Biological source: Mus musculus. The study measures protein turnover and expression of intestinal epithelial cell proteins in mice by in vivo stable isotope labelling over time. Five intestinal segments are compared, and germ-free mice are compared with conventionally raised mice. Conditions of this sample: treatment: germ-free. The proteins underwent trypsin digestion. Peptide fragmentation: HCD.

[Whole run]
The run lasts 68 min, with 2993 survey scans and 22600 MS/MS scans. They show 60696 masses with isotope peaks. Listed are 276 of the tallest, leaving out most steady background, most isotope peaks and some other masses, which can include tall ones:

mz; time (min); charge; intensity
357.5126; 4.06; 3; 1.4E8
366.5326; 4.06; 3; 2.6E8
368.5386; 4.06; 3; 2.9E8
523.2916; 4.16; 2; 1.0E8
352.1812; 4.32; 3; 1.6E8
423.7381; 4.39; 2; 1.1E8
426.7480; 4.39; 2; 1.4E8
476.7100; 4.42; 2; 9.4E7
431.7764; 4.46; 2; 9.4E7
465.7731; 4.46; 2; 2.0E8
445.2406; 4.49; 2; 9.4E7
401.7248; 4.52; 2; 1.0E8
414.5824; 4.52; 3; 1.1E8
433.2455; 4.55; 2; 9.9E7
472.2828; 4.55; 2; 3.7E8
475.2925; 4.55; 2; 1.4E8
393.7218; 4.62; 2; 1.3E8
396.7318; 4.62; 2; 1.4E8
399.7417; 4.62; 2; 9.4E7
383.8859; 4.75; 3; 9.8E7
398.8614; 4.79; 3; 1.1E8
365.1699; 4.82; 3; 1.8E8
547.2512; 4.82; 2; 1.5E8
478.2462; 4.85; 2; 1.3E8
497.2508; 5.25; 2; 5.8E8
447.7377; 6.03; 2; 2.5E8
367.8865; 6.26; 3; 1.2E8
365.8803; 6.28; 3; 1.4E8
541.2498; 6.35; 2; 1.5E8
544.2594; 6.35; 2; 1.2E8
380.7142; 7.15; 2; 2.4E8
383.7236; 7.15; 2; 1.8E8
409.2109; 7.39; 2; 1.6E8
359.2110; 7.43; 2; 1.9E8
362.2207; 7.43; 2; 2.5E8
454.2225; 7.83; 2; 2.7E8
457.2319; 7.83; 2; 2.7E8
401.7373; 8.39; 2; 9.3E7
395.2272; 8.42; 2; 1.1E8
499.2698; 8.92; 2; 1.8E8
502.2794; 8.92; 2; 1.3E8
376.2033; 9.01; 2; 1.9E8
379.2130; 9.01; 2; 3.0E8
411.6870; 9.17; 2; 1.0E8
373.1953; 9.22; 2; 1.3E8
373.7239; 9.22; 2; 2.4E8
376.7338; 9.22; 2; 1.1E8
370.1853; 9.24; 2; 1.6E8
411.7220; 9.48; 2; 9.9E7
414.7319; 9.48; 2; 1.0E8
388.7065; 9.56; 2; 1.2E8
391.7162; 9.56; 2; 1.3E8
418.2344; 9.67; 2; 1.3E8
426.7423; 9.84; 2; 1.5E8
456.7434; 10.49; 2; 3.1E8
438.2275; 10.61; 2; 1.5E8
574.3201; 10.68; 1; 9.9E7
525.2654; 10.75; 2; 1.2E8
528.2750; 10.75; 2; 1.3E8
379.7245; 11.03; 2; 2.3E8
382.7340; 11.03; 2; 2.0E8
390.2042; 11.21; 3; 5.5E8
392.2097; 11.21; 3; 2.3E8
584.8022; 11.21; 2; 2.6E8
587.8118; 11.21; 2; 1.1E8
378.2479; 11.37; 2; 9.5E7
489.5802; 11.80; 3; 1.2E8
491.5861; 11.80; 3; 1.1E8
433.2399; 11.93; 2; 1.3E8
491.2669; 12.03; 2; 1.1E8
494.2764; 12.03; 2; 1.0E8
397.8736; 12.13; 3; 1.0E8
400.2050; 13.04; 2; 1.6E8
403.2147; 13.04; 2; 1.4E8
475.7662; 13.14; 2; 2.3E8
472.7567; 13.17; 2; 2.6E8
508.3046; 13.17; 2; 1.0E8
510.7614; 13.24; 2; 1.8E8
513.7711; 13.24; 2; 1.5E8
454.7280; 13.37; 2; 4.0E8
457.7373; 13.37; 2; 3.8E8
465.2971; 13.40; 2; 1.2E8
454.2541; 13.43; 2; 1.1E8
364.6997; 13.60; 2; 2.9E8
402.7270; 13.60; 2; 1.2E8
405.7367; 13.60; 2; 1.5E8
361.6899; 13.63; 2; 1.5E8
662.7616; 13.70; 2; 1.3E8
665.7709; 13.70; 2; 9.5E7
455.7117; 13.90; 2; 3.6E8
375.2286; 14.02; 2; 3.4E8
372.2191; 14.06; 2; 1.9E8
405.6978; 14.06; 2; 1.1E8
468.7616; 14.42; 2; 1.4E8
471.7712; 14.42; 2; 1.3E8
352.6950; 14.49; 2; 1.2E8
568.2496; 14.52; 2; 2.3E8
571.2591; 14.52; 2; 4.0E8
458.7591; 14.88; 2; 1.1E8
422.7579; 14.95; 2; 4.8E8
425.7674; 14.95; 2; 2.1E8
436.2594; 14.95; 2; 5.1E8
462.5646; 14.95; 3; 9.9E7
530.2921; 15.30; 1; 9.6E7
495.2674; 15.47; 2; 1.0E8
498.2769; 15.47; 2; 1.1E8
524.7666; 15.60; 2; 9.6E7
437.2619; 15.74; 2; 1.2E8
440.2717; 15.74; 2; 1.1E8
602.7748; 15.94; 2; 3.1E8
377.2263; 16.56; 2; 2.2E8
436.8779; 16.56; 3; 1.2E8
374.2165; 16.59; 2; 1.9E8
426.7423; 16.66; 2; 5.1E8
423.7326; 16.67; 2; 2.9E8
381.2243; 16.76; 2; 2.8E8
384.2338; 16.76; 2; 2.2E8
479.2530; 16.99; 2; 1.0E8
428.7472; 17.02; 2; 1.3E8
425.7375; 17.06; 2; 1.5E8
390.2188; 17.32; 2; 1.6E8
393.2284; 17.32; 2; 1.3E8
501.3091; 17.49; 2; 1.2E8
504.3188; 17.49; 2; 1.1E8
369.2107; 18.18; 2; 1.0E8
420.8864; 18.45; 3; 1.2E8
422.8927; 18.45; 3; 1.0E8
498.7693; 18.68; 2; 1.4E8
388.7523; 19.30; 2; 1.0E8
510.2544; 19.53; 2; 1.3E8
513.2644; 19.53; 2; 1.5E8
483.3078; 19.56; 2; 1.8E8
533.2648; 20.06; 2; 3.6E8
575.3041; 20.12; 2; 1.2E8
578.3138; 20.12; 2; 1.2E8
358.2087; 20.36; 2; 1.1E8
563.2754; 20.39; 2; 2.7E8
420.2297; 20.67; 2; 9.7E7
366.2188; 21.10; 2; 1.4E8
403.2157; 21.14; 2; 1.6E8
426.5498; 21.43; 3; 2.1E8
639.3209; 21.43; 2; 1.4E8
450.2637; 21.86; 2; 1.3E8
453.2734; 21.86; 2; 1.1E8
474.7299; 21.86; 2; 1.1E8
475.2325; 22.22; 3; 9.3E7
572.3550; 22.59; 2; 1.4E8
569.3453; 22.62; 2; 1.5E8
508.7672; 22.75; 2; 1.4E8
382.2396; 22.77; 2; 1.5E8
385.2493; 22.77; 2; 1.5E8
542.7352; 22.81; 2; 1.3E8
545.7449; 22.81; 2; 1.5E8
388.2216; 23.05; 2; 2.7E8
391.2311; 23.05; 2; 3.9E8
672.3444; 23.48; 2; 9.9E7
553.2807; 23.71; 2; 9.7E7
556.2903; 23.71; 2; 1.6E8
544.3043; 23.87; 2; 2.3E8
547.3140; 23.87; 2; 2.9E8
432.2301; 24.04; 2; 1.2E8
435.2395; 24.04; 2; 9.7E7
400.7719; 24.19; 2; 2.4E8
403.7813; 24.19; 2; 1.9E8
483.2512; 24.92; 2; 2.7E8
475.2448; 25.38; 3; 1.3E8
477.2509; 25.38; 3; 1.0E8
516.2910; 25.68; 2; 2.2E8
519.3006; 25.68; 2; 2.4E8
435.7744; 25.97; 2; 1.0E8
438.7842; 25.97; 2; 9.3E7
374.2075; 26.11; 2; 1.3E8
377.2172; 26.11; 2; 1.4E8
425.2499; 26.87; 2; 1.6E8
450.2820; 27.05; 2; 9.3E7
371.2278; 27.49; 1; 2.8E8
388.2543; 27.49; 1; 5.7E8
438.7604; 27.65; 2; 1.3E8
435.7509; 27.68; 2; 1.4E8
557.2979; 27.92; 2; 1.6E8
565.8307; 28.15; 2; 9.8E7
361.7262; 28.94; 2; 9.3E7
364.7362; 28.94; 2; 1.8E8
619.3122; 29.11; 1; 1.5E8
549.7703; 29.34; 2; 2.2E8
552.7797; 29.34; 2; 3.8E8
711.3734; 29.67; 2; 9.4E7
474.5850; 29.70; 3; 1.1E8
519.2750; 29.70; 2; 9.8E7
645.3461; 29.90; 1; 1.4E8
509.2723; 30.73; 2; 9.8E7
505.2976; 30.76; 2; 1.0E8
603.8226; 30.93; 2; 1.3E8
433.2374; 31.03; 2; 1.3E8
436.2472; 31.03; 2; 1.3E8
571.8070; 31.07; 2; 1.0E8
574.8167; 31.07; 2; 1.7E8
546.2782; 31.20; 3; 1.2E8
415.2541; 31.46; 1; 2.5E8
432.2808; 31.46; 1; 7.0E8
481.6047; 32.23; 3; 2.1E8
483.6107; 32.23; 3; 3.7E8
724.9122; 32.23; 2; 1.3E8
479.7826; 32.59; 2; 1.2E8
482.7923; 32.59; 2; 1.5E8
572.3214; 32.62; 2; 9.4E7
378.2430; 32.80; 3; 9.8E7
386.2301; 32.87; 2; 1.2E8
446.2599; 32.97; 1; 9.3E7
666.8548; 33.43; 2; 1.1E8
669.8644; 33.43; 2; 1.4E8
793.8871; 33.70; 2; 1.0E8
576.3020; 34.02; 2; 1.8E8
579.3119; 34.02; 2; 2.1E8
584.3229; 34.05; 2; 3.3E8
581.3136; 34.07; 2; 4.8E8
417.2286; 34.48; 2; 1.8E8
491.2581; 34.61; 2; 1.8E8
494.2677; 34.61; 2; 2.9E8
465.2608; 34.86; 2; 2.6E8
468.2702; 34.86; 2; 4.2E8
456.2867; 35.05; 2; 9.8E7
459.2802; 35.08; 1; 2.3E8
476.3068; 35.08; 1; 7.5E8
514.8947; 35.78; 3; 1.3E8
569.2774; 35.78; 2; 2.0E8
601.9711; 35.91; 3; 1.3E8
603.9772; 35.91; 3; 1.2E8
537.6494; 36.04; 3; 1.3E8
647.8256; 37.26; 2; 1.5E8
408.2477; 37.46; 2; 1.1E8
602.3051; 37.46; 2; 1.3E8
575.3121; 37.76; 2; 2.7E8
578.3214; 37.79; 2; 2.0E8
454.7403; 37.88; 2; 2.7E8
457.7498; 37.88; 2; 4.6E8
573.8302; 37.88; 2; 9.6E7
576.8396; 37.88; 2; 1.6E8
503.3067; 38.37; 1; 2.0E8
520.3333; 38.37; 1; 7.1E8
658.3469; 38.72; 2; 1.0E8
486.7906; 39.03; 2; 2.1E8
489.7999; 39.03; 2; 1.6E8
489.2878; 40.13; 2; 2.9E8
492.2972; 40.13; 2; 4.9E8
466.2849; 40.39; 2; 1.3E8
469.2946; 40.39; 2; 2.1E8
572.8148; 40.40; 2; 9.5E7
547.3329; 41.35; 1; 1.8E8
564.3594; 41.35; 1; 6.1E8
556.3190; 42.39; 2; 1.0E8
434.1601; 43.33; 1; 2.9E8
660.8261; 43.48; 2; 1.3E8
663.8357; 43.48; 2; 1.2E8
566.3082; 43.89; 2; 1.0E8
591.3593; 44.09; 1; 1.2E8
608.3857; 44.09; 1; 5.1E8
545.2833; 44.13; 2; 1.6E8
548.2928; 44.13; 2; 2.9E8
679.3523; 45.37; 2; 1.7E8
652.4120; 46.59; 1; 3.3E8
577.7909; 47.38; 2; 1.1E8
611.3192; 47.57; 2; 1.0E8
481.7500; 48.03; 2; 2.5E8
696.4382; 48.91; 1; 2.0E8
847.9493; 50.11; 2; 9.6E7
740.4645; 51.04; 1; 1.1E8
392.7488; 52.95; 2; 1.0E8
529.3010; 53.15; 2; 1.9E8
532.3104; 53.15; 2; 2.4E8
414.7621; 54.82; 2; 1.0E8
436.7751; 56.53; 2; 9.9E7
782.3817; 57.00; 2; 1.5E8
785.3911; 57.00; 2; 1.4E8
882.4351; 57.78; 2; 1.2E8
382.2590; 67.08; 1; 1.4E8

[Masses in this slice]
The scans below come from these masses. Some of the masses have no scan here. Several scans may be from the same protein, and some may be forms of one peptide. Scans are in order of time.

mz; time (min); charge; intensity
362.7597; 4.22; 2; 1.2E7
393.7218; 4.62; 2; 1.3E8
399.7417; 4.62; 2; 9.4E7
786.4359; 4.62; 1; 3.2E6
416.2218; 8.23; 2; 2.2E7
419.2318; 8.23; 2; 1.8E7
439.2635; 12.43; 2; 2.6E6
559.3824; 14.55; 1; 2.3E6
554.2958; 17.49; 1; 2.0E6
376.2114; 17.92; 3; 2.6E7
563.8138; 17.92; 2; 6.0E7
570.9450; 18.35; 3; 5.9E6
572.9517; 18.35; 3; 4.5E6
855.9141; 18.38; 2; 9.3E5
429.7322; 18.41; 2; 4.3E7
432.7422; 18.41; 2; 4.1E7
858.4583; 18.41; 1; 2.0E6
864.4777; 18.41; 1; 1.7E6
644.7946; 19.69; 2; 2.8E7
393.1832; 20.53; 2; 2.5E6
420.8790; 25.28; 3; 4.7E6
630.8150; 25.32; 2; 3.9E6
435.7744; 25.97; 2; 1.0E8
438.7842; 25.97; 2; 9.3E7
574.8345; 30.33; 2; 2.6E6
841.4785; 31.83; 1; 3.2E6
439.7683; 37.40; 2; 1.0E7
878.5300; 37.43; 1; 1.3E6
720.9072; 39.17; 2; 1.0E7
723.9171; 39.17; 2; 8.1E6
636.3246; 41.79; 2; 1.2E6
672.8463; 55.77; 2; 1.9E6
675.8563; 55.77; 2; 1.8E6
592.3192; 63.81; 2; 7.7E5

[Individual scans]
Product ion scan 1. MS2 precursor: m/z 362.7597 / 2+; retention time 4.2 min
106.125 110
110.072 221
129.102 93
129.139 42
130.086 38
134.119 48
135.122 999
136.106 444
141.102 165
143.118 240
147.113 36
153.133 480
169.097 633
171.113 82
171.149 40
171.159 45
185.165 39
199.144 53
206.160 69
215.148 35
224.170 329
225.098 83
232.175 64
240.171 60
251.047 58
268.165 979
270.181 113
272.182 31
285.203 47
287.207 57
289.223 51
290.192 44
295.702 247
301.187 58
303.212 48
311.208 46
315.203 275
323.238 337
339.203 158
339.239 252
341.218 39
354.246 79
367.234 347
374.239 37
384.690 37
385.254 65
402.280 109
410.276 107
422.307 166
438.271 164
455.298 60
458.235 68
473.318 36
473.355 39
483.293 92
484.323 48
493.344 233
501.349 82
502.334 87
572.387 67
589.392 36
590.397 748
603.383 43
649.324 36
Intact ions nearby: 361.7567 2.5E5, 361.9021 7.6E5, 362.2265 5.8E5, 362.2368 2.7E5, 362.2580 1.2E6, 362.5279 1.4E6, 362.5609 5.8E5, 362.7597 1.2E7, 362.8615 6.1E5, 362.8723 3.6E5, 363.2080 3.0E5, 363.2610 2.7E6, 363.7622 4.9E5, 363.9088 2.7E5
Peak labels: 135.12 = y1-H2O+, 136.11 = y1-NH3+, 153.13 = y1+, 206.16 = y2-H2O+, 215.15 = b2-NH3+, 224.17 = y2+, 232.18 = b2+, 268.17 = int. PAV, 270.18 = int. AVV, 285.20 = b3-H2O+, 295.70 = y6++, 303.21 = b3+, 323.24 = y3+, 341.22 = int. AVVA, 354.25 = precursor-NH3++, 367.23 = int. PAVV, 385.25 = b4-NH3+, 402.28 = b4+, 422.31 = y4+, 438.27 = int. PAVVA, 473.36 = a5+, 484.32 = b5-NH3+, 493.34 = y5+, 501.35 = b5+, 572.39 = b6+, 590.40 = y6+
Sequence: K(+6)PAVVAK(+6)
Confidence: confident

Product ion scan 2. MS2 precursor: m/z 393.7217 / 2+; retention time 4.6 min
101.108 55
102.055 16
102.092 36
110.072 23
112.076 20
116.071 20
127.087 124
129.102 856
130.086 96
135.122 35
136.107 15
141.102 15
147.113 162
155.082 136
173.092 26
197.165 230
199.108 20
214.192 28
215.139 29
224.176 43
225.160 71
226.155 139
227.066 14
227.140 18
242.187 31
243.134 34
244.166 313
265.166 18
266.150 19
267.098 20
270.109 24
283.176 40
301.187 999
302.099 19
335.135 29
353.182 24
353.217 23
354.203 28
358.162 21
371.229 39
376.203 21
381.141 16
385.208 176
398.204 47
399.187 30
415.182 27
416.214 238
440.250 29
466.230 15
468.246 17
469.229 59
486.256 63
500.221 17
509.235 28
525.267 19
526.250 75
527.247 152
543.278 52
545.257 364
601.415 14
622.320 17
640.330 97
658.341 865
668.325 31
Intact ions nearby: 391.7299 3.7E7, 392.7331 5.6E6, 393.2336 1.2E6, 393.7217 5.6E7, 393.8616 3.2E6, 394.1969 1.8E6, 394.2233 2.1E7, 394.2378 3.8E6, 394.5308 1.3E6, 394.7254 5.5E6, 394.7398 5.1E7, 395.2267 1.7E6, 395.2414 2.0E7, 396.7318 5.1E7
Peak labels: 101.11 = a1+, 102.06 = Imm-E, 127.09 = int. GP-CO, 129.10 = y1-H2O+, 130.09 = y1-NH3+, 147.11 = y1+, 155.08 = int. GP, 214.19 = a2+, 215.14 = int. LE-CO, 224.18 = b2-H2O+, 225.16 = b2-NH3+, 226.16 = y2-H2O+, 227.14 = y2-NH3+, 242.19 = b2+, 243.13 = int. LE, 244.17 = y2+, 270.11 = int. DGP, 283.18 = y3-H2O+, 301.19 = y3+, 302.10 = int. EDG, 353.22 = b3-H2O+, 354.20 = b3-NH3+, 358.16 = int. LED, 371.23 = b3+, 385.21 = precursor-NH3++, 398.20 = y4-H2O+, 399.19 = y4-NH3+, 415.18 = int. LEDG, 416.21 = y4+, 468.25 = b4-H2O+, 469.23 = b4-NH3+, 486.26 = b4+, 525.27 = b5-H2O+, 526.25 = b5-NH3+, 527.25 = y5-H2O+, 543.28 = b5+, 545.26 = y5+, 622.32 = b6-H2O+, 640.33 = b6+, 658.34 = y6+
Sequence: KLEDGPK
Confidence: confident

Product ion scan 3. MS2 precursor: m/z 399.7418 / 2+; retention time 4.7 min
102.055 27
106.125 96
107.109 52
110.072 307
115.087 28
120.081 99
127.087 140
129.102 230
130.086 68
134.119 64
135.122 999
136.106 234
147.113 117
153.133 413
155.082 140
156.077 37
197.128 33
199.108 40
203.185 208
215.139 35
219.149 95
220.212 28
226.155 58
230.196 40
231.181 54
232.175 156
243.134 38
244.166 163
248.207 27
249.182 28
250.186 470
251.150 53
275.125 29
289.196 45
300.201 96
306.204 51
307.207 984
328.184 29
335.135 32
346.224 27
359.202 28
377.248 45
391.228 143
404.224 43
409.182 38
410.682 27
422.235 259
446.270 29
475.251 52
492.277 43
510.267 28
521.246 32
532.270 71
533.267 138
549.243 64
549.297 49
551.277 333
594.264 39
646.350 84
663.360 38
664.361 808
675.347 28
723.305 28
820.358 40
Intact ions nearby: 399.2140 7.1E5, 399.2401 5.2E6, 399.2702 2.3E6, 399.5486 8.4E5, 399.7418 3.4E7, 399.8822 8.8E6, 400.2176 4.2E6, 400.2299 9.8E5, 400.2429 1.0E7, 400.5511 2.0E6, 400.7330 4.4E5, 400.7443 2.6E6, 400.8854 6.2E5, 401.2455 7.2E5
Peak labels: 102.06 = Imm-E, 127.09 = int. GP-CO, 135.12 = y1-H2O+, 136.11 = y1-NH3+, 153.13 = y1+, 155.08 = int. GP, 215.14 = int. LE-CO, 220.21 = a2+, 230.20 = b2-H2O+, 231.18 = b2-NH3+, 232.18 = y2-H2O+, 243.13 = int. LE, 248.21 = b2+, 250.19 = y2+, 289.20 = y3-H2O+, 307.21 = y3+, 377.25 = b3+, 391.23 = precursor-NH3++, 404.22 = y4-H2O+, 422.24 = y4+, 475.25 = b4-NH3+, 492.28 = b4+, 532.27 = b5-NH3+, 533.27 = y5-H2O+, 549.30 = b5+, 551.28 = y5+, 646.35 = b6+, 664.36 = y6+
Sequence: K(+6)LEDGPK(+6)
Confidence: confident

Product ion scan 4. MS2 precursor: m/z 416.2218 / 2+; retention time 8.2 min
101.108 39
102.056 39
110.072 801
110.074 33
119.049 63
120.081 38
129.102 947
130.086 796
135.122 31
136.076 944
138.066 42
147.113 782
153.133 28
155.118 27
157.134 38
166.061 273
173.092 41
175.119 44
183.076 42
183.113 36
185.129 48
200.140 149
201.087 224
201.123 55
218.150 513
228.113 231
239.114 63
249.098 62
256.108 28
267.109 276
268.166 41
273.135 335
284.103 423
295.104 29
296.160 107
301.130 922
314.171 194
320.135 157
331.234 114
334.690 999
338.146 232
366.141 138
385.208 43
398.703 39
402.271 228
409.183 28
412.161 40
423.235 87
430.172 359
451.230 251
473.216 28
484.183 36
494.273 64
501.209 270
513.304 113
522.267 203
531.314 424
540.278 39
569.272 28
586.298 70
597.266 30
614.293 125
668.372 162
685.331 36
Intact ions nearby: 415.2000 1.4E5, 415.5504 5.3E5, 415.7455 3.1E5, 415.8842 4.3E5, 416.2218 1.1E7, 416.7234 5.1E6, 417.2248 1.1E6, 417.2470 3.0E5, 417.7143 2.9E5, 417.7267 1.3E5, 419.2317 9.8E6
Peak labels: 101.11 = Imm-K, 102.06 = Imm-E, 110.07 = Imm-H, 129.10 = y1-H2O+, 130.09 = y1-NH3+, 136.08 = Imm-Y, 147.11 = y1+, 157.13 = int. AL-CO, 173.09 = int. EA-CO, 183.08 = int. EA-H2O, 185.13 = int. AL, 200.14 = y2-H2O+, 201.09 = int. EA, 201.12 = y2-NH3+, 218.15 = y2+, 239.11 = int. HE-CO, 249.10 = int. HE-H2O, 267.11 = int. HE, 273.14 = a2+, 296.16 = int. EAL-H2O, 301.13 = b2+, 314.17 = int. EAL, 320.14 = int. HEA-H2O, 331.23 = y3+, 334.69 = y6++, 338.15 = int. HEA, 385.21 = int. EALA, 402.27 = y4+, 412.16 = b3-H2O+, 430.17 = b3+, 451.23 = int. HEAL, 473.22 = a4+, 501.21 = b4+, 513.30 = y5-H2O+, 531.31 = y5+, 586.30 = a5+, 614.29 = b5+, 668.37 = y6+, 685.33 = b6+
Sequence: YHEALAK
Confidence: confident

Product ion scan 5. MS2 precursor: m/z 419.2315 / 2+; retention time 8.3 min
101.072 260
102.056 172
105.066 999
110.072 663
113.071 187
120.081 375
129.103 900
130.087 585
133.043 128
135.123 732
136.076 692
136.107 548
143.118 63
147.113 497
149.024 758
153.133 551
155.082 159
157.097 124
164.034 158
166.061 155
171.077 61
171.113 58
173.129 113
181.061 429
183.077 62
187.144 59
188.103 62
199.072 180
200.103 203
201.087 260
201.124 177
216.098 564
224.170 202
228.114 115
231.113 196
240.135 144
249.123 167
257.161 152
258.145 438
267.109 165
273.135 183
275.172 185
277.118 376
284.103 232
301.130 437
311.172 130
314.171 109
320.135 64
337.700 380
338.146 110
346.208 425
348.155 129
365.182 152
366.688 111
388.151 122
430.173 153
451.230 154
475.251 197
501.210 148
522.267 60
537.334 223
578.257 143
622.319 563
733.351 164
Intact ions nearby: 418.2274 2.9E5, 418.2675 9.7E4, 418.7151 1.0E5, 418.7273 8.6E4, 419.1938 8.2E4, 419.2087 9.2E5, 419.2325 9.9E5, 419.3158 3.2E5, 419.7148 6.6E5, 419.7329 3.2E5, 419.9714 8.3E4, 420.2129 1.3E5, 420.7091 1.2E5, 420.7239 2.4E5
Compared with scan 4, this peptide measures about 6.02 Da heavier. Recurring here: that scan's b2+, b3+ and b4+. Moved by the same mass, divided by the ion's charge: that scan's y1+ to 153.13, y2+ to 224.17, y5+ to 537.33, y6++ to 337.70.
Peak labels: 102.06 = Imm-E, 110.07 = Imm-H, 135.12 = y1-H2O+, 136.08 = Imm-Y, 136.11 = y1-NH3+, 153.13 = y1+, 224.17 = y2+, 273.14 = a2+, 301.13 = b2+, 314.17 = int. EAL, 320.14 = int. HEA-H2O, 337.70 = y6++, 338.15 = int. HEA, 430.17 = b3+, 451.23 = int. HEAL, 501.21 = b4+, 537.33 = y5+
Sequence: YHEALAK(+6)
Confidence: confident

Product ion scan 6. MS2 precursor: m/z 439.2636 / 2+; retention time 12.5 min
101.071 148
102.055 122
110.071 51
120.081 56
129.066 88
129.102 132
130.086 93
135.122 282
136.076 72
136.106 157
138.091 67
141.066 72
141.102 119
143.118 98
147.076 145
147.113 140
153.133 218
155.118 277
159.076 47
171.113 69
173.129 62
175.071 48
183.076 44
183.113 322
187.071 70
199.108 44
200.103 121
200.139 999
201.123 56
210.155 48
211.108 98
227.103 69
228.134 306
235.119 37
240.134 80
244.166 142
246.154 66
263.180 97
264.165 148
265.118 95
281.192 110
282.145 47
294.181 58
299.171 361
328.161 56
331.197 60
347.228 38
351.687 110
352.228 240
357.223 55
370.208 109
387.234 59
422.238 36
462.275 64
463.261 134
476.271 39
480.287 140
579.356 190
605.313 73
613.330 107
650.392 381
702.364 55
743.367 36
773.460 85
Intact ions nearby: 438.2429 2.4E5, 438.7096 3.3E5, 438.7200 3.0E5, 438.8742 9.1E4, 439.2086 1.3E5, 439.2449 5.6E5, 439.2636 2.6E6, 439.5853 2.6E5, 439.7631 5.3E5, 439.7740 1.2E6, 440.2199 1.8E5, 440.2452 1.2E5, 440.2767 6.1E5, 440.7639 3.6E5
Peak labels: 101.07 = Imm-Q, 135.12 = y1-H2O+, 136.11 = y1-NH3+, 143.12 = int. AV-CO, 153.13 = y1+, 171.11 = int. AV, 200.10 = int. QA, 200.14 = a2+, 211.11 = b2-NH3+, 228.13 = b2+, 263.18 = y2-H2O+, 264.17 = y2-NH3+, 281.19 = y2+, 282.15 = b3-NH3+, 299.17 = b3+, 328.16 = int. QAQ, 352.23 = y3+, 370.21 = int. AVQA, 462.28 = y4-H2O+, 463.26 = y4-NH3+, 480.29 = y4+, 579.36 = y5+, 650.39 = y6+
Sequence: NLAVQAQK(+6)
Confidence: confident

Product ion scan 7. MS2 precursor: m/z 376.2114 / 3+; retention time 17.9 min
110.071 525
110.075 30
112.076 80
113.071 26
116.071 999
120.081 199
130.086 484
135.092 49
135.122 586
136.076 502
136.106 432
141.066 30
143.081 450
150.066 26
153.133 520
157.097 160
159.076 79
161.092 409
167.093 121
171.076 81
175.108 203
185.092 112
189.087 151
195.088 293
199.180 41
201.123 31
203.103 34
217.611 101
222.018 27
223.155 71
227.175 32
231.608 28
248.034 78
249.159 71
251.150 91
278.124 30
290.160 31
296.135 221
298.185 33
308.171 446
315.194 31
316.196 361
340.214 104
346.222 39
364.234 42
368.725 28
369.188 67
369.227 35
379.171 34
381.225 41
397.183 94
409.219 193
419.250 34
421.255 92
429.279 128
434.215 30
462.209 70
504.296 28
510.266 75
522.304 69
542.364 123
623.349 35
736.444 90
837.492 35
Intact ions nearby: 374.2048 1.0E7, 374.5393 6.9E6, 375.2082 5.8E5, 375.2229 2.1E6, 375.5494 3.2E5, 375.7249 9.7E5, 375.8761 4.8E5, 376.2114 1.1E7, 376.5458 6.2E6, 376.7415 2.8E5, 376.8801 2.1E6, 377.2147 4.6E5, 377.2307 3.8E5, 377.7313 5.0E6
Peak labels: 110.07 = Imm-H, 135.12 = y1-H2O+, 136.08 = Imm-Y, 136.11 = y1-NH3+, 153.13 = y1+, 161.09 = a2+, 171.08 = b2-H2O+, 189.09 = b2+, 278.12 = int. TGH-H2O, 296.14 = int. TGH, 298.19 = y2-H2O+, 308.17 = int. GHL, 316.20 = y2+, 340.21 = y5++, 364.23 = int. HLI, 368.73 = y6++, 397.18 = int. TTGH, 409.22 = int. TGHL, 419.25 = y7++, 421.26 = int. GHLI, 429.28 = y3+, 542.36 = y4+, 736.44 = y6+, 837.49 = y7+
Sequence: STTTGHLIYK(+6)
Confidence: confident

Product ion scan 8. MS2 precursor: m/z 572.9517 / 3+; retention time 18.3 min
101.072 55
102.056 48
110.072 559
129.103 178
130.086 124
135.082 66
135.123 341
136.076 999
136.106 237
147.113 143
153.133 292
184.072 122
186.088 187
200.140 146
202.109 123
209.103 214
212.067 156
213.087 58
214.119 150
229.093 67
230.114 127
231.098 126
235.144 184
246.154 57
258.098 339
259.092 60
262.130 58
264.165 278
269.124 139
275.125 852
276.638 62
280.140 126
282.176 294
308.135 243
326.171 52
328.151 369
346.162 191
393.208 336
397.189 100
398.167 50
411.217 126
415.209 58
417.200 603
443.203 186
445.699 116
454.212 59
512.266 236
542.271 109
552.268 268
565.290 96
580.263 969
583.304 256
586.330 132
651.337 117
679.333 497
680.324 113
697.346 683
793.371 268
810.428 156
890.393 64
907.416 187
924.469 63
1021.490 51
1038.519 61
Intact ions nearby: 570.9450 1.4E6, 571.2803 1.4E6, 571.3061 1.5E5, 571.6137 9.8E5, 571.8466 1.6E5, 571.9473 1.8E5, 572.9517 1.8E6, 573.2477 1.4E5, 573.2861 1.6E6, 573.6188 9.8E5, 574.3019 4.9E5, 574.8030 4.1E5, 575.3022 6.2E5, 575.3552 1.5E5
Peak labels: 102.06 = Imm-E, 110.07 = Imm-H, 135.12 = y1-H2O+, 136.08 = Imm-Y, 136.11 = y1-NH3+, 153.13 = y1+, 186.09 = int. NA, 209.10 = b4++, 213.09 = int. TE-H2O, 214.12 = int. VN, 229.09 = int. NN, 231.10 = int. TE, 259.09 = int. EE, 264.17 = y2-H2O+, 275.13 = b2+, 280.14 = int. HAA, 282.18 = y2+, 328.15 = b3-H2O+, 346.16 = b3+, 393.21 = y3-H2O+, 397.19 = b7++, 411.22 = y3+, 417.20 = b4+, 443.20 = int. HAAY, 445.70 = b8-NH3++, 454.21 = b8++, 512.27 = y4+, 552.27 = a5+, 565.29 = y5-H2O+, 580.26 = b5+, 583.30 = y5+, 651.34 = a6+, 679.33 = b6+, 680.32 = y6-NH3+, 697.35 = y6+, 793.37 = b7+, 810.43 = y7+, 890.39 = b8-NH3+, 907.42 = b8+, 924.47 = y8+, 1021.49 = y9-NH3+, 1038.52 = y9+
Sequence: HHAAYVNNLNATEEK(+6)
Confidence: confident

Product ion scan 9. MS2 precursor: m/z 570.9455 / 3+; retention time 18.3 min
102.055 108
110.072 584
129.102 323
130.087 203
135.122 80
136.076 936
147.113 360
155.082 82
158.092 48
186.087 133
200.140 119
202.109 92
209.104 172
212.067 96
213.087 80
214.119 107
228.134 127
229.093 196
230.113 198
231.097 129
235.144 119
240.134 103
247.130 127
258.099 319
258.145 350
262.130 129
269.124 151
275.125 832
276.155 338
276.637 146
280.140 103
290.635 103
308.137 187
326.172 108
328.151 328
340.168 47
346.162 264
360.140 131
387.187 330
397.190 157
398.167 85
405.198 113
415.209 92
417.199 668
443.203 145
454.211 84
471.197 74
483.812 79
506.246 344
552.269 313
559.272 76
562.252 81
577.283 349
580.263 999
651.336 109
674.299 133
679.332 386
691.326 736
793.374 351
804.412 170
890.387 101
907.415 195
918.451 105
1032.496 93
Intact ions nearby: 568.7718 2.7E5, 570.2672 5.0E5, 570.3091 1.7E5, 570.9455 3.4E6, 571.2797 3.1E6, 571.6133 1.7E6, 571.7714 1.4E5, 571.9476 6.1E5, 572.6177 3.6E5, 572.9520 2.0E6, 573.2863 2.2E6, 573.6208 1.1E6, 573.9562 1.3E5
Against scan 8, the neutral mass is about 6.02 Da lighter. Recurring here: that scan's b4+, b4++, b5+, b6+, b7+, b7++, b8+ and b8++. Moved by the same mass: scan 8's y1+ to 147.11, y2+ to 276.16, y3+ to 405.20, y4+ to 506.25, y5+ to 577.28.
Peak labels: 102.06 = Imm-E, 110.07 = Imm-H, 129.10 = y1-H2O+, 130.09 = y1-NH3+, 136.08 = Imm-Y, 147.11 = y1+, 158.09 = int. NA-CO, 186.09 = int. NA, 200.14 = int. NL-CO, 209.10 = b4++, 213.09 = int. TE-H2O, 214.12 = int. VN, 228.13 = int. NL, 229.09 = int. NN, 231.10 = int. TE, 247.13 = a2+, 258.15 = y2-H2O+, 275.13 = b2+, 276.16 = y2+, 280.14 = y5-H2O++, 290.64 = b5++, 328.15 = b3-H2O+, 340.17 = b6++, 346.16 = b3+, 360.14 = int. TEE, 387.19 = y3-H2O+, 397.19 = b7++, 405.20 = y3+, 417.20 = b4+, 443.20 = int. HAAY, 454.21 = b8++, 506.25 = y4+, 552.27 = a5+, 559.27 = y5-H2O+, 562.25 = b5-H2O+, 577.28 = y5+, 580.26 = b5+, 651.34 = a6+, 674.30 = y6-NH3+, 679.33 = b6+, 691.33 = y6+, 793.37 = b7+, 804.41 = y7+, 890.39 = b8-NH3+, 907.42 = b8+, 918.45 = y8+, 1032.50 = y9+
Sequence: HHAAYVNNLNATEEK
Confidence: confident

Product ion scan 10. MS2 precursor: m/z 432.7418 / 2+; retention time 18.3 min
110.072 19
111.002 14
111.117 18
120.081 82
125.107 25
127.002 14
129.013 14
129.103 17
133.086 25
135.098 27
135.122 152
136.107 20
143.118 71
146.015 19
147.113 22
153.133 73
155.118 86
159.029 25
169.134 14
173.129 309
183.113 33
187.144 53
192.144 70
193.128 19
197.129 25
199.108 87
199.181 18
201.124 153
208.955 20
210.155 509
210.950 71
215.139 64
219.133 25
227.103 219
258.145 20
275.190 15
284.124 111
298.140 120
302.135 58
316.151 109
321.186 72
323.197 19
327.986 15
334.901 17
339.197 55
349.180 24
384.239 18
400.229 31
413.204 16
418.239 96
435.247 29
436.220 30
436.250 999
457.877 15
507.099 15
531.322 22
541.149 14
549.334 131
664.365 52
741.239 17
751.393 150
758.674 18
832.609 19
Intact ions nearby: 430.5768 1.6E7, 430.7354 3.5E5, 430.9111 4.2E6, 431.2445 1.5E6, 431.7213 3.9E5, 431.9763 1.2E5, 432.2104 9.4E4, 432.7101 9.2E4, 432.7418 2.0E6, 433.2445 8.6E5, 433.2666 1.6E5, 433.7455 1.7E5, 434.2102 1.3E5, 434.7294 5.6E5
Peak labels: 135.12 = y1-H2O+, 136.11 = y1-NH3+, 153.13 = y1+, 173.13 = a2+, 183.11 = b2-H2O+, 192.14 = y2-H2O+, 193.13 = y2-NH3+, 199.11 = int. PE-CO, 201.12 = b2+, 210.16 = y2+, 227.10 = int. PE, 284.12 = int. PEG, 298.14 = b3-H2O+, 316.15 = b3+, 321.19 = y3-H2O+, 339.20 = y3+, 413.20 = int. SDIP, 418.24 = y4-H2O+, 436.25 = y4+, 531.32 = y5-H2O+, 549.33 = y5+, 664.37 = y6+, 751.39 = y7+
Sequence: LSDIPEGK(+6)
Confidence: confident

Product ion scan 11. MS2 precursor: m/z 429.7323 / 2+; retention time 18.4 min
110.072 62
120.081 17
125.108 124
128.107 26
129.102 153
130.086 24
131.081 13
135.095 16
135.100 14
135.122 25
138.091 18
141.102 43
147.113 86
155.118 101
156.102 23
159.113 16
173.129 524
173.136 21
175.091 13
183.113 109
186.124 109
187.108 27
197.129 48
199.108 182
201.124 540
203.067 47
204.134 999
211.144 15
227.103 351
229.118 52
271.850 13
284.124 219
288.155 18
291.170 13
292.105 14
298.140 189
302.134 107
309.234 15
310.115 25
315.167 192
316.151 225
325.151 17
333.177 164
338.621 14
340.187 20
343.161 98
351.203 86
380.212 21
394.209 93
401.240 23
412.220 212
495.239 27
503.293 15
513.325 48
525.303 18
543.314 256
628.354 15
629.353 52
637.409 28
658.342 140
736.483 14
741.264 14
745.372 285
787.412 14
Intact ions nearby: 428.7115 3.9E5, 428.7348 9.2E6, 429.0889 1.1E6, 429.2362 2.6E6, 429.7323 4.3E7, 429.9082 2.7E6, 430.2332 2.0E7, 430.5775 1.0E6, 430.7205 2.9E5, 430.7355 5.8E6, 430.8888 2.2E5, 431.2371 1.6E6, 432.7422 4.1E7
Relative to scan 10, the neutral mass is about 6.02 Da lighter. Recurring here: that scan's b2+ and b3+. Moved by the same mass: scan 10's y1+ to 147.11, y2+ to 204.13, y3+ to 333.18, y5+ to 543.31, y6+ to 658.34.
Peak labels: 129.10 = y1-H2O+, 130.09 = y1-NH3+, 147.11 = y1+, 173.13 = a2+, 183.11 = b2-H2O+, 186.12 = y2-H2O+, 187.11 = y2-NH3+, 199.11 = int. PE-CO, 201.12 = b2+, 203.07 = int. SD, 204.13 = y2+, 211.14 = int. IP, 227.10 = int. PE, 229.12 = int. DI, 284.12 = int. PEG, 288.16 = a3+, 298.14 = b3-H2O+, 315.17 = y3-H2O+, 316.15 = b3+, 333.18 = y3+, 340.19 = int. IPE, 412.22 = y4-H2O+, 525.30 = y5-H2O+, 543.31 = y5+, 658.34 = y6+, 745.37 = y7+
Sequence: LSDIPEGK
Confidence: confident

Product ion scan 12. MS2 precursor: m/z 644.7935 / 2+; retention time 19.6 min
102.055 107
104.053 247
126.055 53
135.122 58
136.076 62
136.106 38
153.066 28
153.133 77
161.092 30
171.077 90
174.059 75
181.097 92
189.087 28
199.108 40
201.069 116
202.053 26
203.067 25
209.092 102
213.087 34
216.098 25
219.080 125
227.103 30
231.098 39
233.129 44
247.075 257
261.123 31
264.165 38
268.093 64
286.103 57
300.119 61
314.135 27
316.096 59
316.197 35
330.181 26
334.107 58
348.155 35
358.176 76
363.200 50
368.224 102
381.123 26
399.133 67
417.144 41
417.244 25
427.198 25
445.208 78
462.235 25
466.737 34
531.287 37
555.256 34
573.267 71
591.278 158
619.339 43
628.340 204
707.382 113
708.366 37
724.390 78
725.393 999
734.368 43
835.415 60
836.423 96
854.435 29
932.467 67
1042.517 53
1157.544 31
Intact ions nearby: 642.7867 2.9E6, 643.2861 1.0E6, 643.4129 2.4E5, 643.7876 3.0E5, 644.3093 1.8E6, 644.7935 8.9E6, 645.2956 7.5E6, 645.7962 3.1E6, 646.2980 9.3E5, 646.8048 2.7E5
Peak labels: 102.06 = Imm-E, 104.05 = Imm-M, 135.12 = y1-H2O+, 136.08 = Imm-Y, 136.11 = y1-NH3+, 153.13 = y1+, 161.09 = int. ST-CO, 171.08 = int. ST-H2O, 189.09 = int. ST, 199.11 = int. EP-CO, 203.07 = int. DS, 209.09 = int. EP-H2O, 213.09 = int. TE-H2O, 216.10 = int. SQ, 219.08 = a2+, 227.10 = int. EP, 231.10 = int. TE, 233.13 = int. PY-CO, 247.08 = b2+, 261.12 = int. PY, 264.17 = y2-NH3+, 316.10 = b3-H2O+, 334.11 = b3+, 348.16 = int. PYS, 358.18 = int. PPY, 363.20 = y6++, 368.22 = y3+, 417.14 = b4-H2O+, 445.21 = int. PPYS, 531.29 = y4+, 573.27 = int. PPYSQ, 628.34 = y5+, 707.38 = y6-H2O+, 708.37 = y6-NH3+, 725.39 = y6+, 836.42 = y7-H2O+, 854.44 = y7+, 1042.52 = y9+, 1157.54 = y10+
Sequence: MDSTEPPYSQK(+6)
Confidence: confident

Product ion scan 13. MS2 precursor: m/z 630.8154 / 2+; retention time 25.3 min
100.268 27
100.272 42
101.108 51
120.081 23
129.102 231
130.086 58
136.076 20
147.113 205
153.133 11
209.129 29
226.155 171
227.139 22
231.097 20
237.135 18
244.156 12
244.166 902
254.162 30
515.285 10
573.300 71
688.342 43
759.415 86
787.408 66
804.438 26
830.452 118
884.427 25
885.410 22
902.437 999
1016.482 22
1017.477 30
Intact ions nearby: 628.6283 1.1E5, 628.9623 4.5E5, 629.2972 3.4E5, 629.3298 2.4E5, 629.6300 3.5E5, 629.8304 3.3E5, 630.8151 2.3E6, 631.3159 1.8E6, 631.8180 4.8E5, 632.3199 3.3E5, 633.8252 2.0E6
Peak labels: 101.11 = Imm-K, 120.08 = Imm-F, 129.10 = y1-H2O+, 130.09 = y1-NH3+, 147.11 = y1+, 226.16 = y2-H2O+, 227.14 = y2-NH3+, 244.17 = y2+, 254.16 = int. PR, 515.29 = y5+, 573.30 = y10++, 688.34 = int. PRTFEG, 884.43 = b8-H2O+, 885.41 = b8-NH3+, 902.44 = b8+
Sequence: DPRTFEGVDPK
Confidence: confident

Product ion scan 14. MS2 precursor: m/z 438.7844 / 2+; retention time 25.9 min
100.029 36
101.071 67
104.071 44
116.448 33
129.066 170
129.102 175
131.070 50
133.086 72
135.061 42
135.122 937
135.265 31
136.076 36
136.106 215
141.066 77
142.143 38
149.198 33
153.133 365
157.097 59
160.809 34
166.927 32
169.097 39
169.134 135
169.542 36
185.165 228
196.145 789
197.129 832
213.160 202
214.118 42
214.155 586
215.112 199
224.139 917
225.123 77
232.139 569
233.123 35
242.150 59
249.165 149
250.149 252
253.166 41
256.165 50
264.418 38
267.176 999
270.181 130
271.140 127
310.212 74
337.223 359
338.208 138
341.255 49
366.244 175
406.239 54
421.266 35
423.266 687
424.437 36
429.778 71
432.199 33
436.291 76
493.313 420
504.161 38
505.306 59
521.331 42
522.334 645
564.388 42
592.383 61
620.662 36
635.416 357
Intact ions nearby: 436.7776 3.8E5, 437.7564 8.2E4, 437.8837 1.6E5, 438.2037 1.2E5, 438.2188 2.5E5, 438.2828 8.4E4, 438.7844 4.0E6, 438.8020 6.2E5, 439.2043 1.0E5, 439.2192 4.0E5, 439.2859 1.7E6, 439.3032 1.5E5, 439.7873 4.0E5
Peak labels: 101.07 = a1+, 129.10 = int. VG-CO, 135.12 = y1-H2O+, 136.11 = y1-NH3+, 153.13 = y1+, 157.10 = int. VG, 185.17 = int. IV-CO, 213.16 = int. IV, 214.12 = int. VN, 214.16 = a2+, 224.14 = b2-H2O+, 225.12 = b2-NH3+, 242.15 = b2+, 249.17 = y2-H2O+, 250.15 = y2-NH3+, 256.17 = int. VGV, 267.18 = y2+, 270.18 = int. IVG, 271.14 = int. GVN, 337.22 = b3-H2O+, 338.21 = b3-NH3+, 366.24 = y3+, 406.24 = y4-NH3+, 423.27 = y4+, 429.78 = precursor-H2O++, 436.29 = b4-H2O+, 493.31 = b5-H2O+, 505.31 = y5-NH3+, 522.33 = y5+, 592.38 = b6-H2O+, 635.42 = y6+
Sequence: QLIVGVNK(+6)
Confidence: leaning
Alternatives: QILVGVNK(+6), doubtful
The I/L forms fit the peaks equally well.

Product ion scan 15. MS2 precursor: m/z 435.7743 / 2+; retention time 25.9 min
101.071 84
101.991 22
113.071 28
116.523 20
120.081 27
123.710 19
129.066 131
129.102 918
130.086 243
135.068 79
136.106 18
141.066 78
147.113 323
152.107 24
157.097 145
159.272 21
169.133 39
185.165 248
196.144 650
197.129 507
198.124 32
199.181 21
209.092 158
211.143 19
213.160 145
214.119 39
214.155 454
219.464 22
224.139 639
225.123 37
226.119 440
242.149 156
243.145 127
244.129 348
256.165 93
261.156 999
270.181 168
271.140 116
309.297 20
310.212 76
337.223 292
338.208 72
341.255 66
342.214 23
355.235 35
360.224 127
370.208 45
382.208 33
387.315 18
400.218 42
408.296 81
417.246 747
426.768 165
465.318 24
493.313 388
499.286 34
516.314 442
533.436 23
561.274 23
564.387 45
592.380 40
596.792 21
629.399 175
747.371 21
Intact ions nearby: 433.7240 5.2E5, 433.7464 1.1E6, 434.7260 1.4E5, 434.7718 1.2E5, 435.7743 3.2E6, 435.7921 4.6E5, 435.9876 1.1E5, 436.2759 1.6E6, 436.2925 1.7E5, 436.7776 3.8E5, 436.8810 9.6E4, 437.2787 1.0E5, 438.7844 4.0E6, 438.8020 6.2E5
Peak labels: 101.07 = a1+, 129.10 = y1-H2O+, 130.09 = y1-NH3+, 147.11 = y1+, 157.10 = int. VG, 185.17 = int. IV-CO, 213.16 = int. IV, 214.12 = int. VN, 214.16 = a2+, 224.14 = b2-H2O+, 225.12 = b2-NH3+, 242.15 = b2+, 243.15 = y2-H2O+, 244.13 = y2-NH3+, 256.17 = int. VGV, 261.16 = y2+, 270.18 = int. IVG, 271.14 = int. GVN, 337.22 = b3-H2O+, 338.21 = b3-NH3+, 342.21 = y3-H2O+, 355.24 = b3+, 360.22 = y3+, 370.21 = int. VGVN, 400.22 = y4-NH3+, 417.25 = y4+, 426.77 = precursor-H2O++, 493.31 = b5-H2O+, 499.29 = y5-NH3+, 516.31 = y5+, 592.38 = b6-H2O+, 629.40 = y6+
Sequence: QLIVGVNK
Confidence: leaning
Alternatives: QILVGVNK, doubtful
The I/L forms fit the peaks equally well.

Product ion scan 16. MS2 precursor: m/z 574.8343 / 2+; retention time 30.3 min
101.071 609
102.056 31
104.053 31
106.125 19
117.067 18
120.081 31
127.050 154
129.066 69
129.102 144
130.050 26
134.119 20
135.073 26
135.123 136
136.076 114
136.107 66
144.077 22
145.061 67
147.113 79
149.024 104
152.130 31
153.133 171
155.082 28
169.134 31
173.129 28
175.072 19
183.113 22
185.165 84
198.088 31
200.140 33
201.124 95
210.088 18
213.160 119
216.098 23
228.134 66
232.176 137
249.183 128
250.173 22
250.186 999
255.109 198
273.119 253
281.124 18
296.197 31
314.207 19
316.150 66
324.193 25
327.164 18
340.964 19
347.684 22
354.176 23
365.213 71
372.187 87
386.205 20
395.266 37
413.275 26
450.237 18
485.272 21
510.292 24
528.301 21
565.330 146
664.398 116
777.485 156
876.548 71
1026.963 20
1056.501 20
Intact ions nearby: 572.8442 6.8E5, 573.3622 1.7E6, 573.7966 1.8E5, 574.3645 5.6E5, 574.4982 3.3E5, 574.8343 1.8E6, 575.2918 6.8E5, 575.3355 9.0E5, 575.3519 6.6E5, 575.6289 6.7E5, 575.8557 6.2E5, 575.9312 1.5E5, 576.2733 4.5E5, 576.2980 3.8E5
Peak labels: 101.07 = Imm-Q, 117.07 = a2+, 127.05 = b2-H2O+, 135.12 = y1-H2O+, 136.11 = y1-NH3+, 145.06 = b2+, 153.13 = y1+, 173.13 = int. VT-CO, 183.11 = int. VT-H2O, 185.17 = int. VL-CO, 198.09 = int. SQ-H2O, 200.14 = int. QV-CO, 201.12 = int. VT, 213.16 = int. VL, 216.10 = int. SQ, 228.13 = int. QV, 232.18 = y2-H2O+, 250.19 = y2+, 255.11 = b3-H2O+, 273.12 = b3+, 296.20 = int. LVT-H2O, 314.21 = int. LVT, 316.15 = int. TVD, 324.19 = y6-NH3++, 354.18 = b4-H2O+, 365.21 = y3+, 372.19 = b4+, 413.28 = int. VLVT, 485.27 = b5+, 565.33 = y5+, 664.40 = y6+, 777.49 = y7+, 876.55 = y8+
Sequence: GSQVLVTVDPK(+6)
Confidence: confident

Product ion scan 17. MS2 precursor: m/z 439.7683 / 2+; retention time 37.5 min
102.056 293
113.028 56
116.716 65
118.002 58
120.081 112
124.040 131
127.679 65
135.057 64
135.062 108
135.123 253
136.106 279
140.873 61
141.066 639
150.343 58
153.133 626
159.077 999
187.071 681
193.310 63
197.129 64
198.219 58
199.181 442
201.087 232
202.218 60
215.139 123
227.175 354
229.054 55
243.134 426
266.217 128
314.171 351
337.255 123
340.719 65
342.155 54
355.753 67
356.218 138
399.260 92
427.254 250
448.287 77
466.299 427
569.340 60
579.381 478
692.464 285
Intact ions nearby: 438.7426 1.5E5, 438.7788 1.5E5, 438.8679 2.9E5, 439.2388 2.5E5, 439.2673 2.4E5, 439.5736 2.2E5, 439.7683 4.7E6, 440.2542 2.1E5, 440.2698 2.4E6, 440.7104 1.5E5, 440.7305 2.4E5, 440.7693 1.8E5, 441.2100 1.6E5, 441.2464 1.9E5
Peak labels: 102.06 = Imm-E, 135.12 = y1-H2O+, 136.11 = y1-NH3+, 153.13 = y1+, 159.08 = a2+, 187.07 = b2+, 199.18 = int. LL-CO, 201.09 = int. EA, 215.14 = int. EL-CO, 227.18 = int. LL, 243.13 = int. EL, 266.22 = y2+, 314.17 = int. LEA, 337.26 = y3+, 356.22 = int. ELL, 427.25 = int. LLEA, 448.29 = y4-H2O+, 466.30 = y4+, 579.38 = y5+, 692.46 = y6+
Sequence: GELLEAIK(+6)
Confidence: confident

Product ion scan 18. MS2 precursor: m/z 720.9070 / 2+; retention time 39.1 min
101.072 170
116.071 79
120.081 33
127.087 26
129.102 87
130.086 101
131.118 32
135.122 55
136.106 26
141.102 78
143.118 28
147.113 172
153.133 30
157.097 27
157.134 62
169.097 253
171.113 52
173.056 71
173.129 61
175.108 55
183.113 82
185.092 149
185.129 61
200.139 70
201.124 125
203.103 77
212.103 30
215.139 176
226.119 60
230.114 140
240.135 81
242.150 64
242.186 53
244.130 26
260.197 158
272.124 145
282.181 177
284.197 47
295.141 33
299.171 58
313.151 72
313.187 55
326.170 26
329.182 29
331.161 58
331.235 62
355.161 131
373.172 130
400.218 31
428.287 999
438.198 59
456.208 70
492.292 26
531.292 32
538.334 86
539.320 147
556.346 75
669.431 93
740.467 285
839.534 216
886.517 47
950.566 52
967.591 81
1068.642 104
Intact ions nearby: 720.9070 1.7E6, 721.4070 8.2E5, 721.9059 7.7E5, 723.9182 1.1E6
Peak labels: 101.07 = Imm-Q, 129.10 = y1-H2O+, 130.09 = y1-NH3+, 141.10 = int. PA-CO, 143.12 = int. VA-CO, 147.11 = y1+, 157.13 = int. AL-CO, 169.10 = int. PA, 171.11 = int. VA, 173.06 = b2+, 173.13 = int. VT-CO, 175.11 = int. TT-CO, 183.11 = int. VT-H2O, 185.09 = int. TT-H2O, 185.13 = int. AL, 201.12 = int. VT, 203.10 = int. TT, 212.10 = int. TQ-H2O, 226.12 = int. QP, 230.11 = int. TQ, 242.15 = int. LQ, 242.19 = y2-H2O+, 244.13 = a3+, 260.20 = y2+, 272.12 = b3+, 282.18 = int. PAL, 284.20 = int. VAL, 299.17 = int. QVA, 313.15 = int. TTQ-H2O, 313.19 = int. ALQ, 329.18 = int. TQV, 331.16 = int. TTQ, 331.24 = y3+, 355.16 = b4-H2O+, 373.17 = b4+, 400.22 = int. TQVA, 428.29 = y4+, 456.21 = b5-H2O+, 539.32 = y5-NH3+, 556.35 = y5+, 669.43 = y6+, 740.47 = y7+, 839.53 = y8+, 950.57 = y9-NH3+, 967.59 = y9+, 1068.64 = y10+
Sequence: GDVTTQVALQPALK
Confidence: confident

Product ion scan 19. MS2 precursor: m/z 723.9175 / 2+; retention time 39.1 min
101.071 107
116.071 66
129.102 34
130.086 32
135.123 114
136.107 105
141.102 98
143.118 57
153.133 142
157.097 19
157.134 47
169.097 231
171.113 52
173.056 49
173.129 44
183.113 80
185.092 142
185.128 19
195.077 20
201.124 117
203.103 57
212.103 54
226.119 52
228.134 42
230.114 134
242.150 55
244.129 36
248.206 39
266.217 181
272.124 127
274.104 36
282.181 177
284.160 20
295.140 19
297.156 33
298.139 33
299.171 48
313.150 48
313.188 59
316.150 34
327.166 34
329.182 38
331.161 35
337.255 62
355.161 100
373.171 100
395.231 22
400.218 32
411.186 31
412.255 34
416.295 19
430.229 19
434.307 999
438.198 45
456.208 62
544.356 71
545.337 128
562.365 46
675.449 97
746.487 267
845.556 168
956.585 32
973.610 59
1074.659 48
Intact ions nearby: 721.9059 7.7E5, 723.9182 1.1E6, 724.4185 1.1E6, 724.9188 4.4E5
Compared with scan 18, this peptide measures about 6.02 Da heavier. The peaks in common include scan 18's b2+, b3+ and b4+. Shifted by that mass: scan 18's y1+ to 153.13, y2+ to 266.22, y3+ to 337.26, y4+ to 434.31, y5+ to 562.37.
Peak labels: 101.07 = Imm-Q, 135.12 = y1-H2O+, 136.11 = y1-NH3+, 141.10 = int. PA-CO, 143.12 = int. VA-CO, 153.13 = y1+, 157.13 = int. AL-CO, 169.10 = int. PA, 171.11 = int. VA, 173.06 = b2+, 173.13 = int. VT-CO, 183.11 = int. VT-H2O, 185.09 = int. TT-H2O, 185.13 = int. AL, 201.12 = int. VT, 203.10 = int. TT, 212.10 = int. TQ-H2O, 226.12 = int. QP, 228.13 = int. QV, 230.11 = int. TQ, 242.15 = int. LQ, 244.13 = a3+, 248.21 = y2-H2O+, 266.22 = y2+, 272.12 = b3+, 282.18 = int. PAL, 297.16 = int. QPA, 298.14 = int. DVT-H2O, 299.17 = int. QVA, 313.15 = int. TTQ-H2O, 313.19 = int. ALQ, 316.15 = int. DVT, 329.18 = int. TQV, 331.16 = int. TTQ, 337.26 = y3+, 355.16 = b4-H2O+, 373.17 = b4+, 400.22 = int. TQVA, 412.26 = int. QVAL, 416.30 = y4-H2O+, 430.23 = int. VTTQ, 434.31 = y4+, 456.21 = b5-H2O+, 545.34 = y5-NH3+, 562.37 = y5+, 675.45 = y6+, 746.49 = y7+, 845.56 = y8+, 956.59 = y9-NH3+, 973.61 = y9+, 1074.66 = y10+
Sequence: GDVTTQVALQPALK(+6)
Confidence: confident

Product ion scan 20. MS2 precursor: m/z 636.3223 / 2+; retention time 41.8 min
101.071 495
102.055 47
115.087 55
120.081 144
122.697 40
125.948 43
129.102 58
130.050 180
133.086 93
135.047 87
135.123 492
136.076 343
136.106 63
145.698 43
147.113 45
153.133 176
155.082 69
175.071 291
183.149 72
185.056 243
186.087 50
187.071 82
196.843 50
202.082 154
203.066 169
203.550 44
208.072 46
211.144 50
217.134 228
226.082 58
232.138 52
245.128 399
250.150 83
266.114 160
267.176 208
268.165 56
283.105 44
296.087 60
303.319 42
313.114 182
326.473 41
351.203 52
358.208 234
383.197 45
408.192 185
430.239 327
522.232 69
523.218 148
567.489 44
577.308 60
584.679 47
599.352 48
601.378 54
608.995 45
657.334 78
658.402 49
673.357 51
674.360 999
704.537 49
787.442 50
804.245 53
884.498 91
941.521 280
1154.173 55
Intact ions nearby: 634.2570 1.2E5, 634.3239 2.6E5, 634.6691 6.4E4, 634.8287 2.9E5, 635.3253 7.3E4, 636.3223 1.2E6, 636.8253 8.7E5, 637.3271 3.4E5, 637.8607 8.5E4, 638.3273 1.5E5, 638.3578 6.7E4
Peak labels: 101.07 = Imm-Q, 120.08 = Imm-F, 135.12 = y1-H2O+, 136.08 = Imm-Y, 136.11 = y1-NH3+, 153.13 = y1+, 155.08 = int. GP, 175.07 = a2+, 183.15 = int. PL-CO, 185.06 = b2-H2O+, 186.09 = int. QG, 203.07 = b2+, 211.14 = int. PL, 217.13 = int. PF-CO, 245.13 = int. PF, 250.15 = y2-NH3+, 267.18 = y2+, 268.17 = int. GPL, 313.11 = b3-H2O+, 408.19 = int. PFY, 430.24 = y3+, 522.23 = int. PFYN, 577.31 = y4+, 657.33 = y5-NH3+, 674.36 = y5+, 787.44 = y6+, 884.50 = y7+, 941.52 = y8+
Sequence: DSQGPLPFYNK(+6)
Confidence: confident

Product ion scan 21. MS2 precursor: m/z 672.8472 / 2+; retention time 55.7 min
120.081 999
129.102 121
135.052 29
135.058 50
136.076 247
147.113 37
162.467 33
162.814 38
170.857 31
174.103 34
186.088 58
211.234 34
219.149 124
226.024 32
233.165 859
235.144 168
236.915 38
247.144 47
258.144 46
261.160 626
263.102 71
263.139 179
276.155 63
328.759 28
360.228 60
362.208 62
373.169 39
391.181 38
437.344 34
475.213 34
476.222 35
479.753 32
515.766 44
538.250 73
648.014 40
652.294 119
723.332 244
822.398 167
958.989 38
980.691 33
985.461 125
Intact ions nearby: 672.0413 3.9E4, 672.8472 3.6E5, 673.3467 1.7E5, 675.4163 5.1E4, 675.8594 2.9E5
Peak labels: 120.08 = Imm-F, 129.10 = y1-H2O+, 136.08 = Imm-Y, 147.11 = y1+, 186.09 = int. AN, 233.17 = a2+, 235.14 = int. VY-CO, 258.14 = y2-H2O+, 261.16 = b2+, 263.10 = int. FD, 263.14 = int. VY, 276.16 = y2+, 360.23 = b3+, 362.21 = int. VYV, 373.17 = y3-H2O+, 391.18 = y3+, 538.25 = y4+, 652.29 = y5+, 723.33 = y6+, 822.40 = y7+, 985.46 = y8+
Sequence: FLVYVANFDEK
Confidence: confident

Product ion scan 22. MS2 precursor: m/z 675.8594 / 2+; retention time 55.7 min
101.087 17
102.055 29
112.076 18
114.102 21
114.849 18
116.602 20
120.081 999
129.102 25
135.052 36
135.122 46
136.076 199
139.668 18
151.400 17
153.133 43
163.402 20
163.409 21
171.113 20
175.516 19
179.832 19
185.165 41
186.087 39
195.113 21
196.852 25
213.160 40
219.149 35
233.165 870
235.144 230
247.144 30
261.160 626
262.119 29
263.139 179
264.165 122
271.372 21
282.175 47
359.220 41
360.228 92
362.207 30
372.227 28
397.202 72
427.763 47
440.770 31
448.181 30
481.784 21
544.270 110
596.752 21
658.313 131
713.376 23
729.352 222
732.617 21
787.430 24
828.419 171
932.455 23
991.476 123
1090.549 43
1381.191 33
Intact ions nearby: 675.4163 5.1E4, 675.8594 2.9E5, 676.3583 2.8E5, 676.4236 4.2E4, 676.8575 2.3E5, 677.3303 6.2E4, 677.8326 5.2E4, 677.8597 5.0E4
Relative to scan 21, this peptide measures about 6.02 Da heavier. The peaks in common include scan 21's b2+ and b3+. Moved by the same mass: that scan's y1+ to 153.13, y2+ to 282.18, y3+ to 397.20, y4+ to 544.27, y5+ to 658.31.
Peak labels: 102.06 = Imm-E, 120.08 = Imm-F, 135.12 = y1-H2O+, 136.08 = Imm-Y, 153.13 = y1+, 171.11 = int. VA, 185.17 = int. LV-CO, 186.09 = int. AN, 213.16 = int. LV, 233.17 = a2+, 235.14 = int. VY-CO, 261.16 = b2+, 262.12 = int. NF, 263.14 = int. VY, 264.17 = y2-H2O+, 282.18 = y2+, 360.23 = b3+, 362.21 = int. VYV, 397.20 = y3+, 448.18 = int. ANFD, 544.27 = y4+, 658.31 = y5+, 729.35 = y6+, 828.42 = y7+, 991.48 = y8+, 1090.55 = y9+
Sequence: FLVYVANFDEK(+6)
Confidence: fairly confident

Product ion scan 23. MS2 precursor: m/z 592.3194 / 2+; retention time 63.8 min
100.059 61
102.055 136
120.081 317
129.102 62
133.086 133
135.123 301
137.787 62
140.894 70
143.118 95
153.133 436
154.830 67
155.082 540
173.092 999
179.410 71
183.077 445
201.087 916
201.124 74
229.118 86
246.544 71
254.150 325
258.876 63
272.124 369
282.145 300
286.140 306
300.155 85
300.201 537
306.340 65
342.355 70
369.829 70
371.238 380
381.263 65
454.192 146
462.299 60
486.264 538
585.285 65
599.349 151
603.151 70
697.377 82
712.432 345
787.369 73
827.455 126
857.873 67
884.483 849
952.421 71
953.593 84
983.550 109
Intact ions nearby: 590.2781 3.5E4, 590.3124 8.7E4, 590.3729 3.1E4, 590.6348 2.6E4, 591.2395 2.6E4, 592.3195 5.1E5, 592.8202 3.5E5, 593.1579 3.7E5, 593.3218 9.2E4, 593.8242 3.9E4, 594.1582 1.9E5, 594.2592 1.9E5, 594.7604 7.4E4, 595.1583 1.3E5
Peak labels: 102.06 = a1+, 120.08 = Imm-F, 135.12 = y1-H2O+, 153.13 = y1+, 173.09 = a2+, 183.08 = b2-H2O+, 201.09 = b2+, 201.12 = int. DL-CO, 229.12 = int. DL, 272.12 = int. VGD, 282.15 = b3-H2O+, 286.14 = int. GDL, 300.16 = b3+, 300.20 = y2+, 371.24 = y3+, 454.19 = b5-H2O+, 486.26 = y4+, 585.29 = b6+, 599.35 = y5+, 712.43 = y6+, 827.46 = y7+, 884.48 = y8+, 983.55 = y9+
Sequence: EAVGDLLDAFK(+6)
Confidence: confident

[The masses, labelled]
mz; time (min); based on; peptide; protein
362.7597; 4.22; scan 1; K(+6)PAVVAK(+6); Eef1b
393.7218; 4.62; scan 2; KLEDGPK; Eef1a1
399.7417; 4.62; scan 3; K(+6)LEDGPK(+6); Eef1a1
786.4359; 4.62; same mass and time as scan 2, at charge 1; KLEDGPK; Eef1a1
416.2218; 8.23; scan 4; YHEALAK; Sod2
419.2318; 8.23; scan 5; YHEALAK(+6); Sod2
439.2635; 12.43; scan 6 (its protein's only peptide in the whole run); NLAVQAQK(+6); Tnfaip8 (rests on one peptide)
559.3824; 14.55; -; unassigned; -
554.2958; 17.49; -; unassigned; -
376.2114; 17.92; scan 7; STTTGHLIYK(+6); Eef1a1 (or a close relative)
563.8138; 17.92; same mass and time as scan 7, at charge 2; STTTGHLIYK(+6); Eef1a1 (or a close relative)
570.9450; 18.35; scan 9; HHAAYVNNLNATEEK; Sod2
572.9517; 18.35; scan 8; HHAAYVNNLNATEEK(+6); Sod2
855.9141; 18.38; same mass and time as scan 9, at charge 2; HHAAYVNNLNATEEK; Sod2
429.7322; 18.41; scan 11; LSDIPEGK; Uqcrfs1
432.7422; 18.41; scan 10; LSDIPEGK(+6); Uqcrfs1
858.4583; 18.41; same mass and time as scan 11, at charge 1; LSDIPEGK; Uqcrfs1
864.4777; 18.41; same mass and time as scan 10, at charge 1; LSDIPEGK(+6); Uqcrfs1
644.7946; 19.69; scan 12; MDSTEPPYSQK(+6); Eef1a1
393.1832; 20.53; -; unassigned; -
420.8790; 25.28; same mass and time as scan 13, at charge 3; DPRTFEGVDPK; Gdi2
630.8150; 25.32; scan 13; DPRTFEGVDPK; Gdi2
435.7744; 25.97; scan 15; QLIVGVNK (I or L uncertain); Eef1a1 (or a close relative)
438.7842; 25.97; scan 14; QLIVGVNK(+6) (I or L uncertain); Eef1a1 (or a close relative)
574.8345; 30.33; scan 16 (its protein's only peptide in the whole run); GSQVLVTVDPK(+6); Pklr (rests on one peptide)
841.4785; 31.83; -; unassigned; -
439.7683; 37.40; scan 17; GELLEAIK(+6); Sod2
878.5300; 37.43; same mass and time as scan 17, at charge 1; GELLEAIK(+6); Sod2
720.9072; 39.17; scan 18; GDVTTQVALQPALK; Sod2
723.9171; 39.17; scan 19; GDVTTQVALQPALK(+6); Sod2
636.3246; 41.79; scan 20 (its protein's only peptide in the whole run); DSQGPLPFYNK(+6); Slc25a10 (rests on one peptide)
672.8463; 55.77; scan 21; FLVYVANFDEK; Gdi2
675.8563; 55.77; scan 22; FLVYVANFDEK(+6); Gdi2
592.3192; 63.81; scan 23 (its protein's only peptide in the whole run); EAVGDLLDAFK(+6); Eif4g1 (rests on one peptide)

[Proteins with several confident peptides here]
- Scans 2, 3, 7, 12, 14 and 15: 4 peptides of Elongation factor 1-alpha 1 (Eef1a1, P10126). These scans cover residues 21-30, 147-165 and 386-392 of its 462 residues. 2 of the peptides could also come from a close relative.
- Scans 4, 5, 8, 9, 17, 18 and 19: 4 peptides of Superoxide dismutase [Mn], mitochondrial (Sod2, P09671). These scans cover residues 54-89 and 115-122 of its 222 residues.
- Scans 13, 21 and 22: 2 peptides of Rab GDP dissociation inhibitor beta (Gdi2, Q61598). These scans cover residues 143-164 of its 445 residues.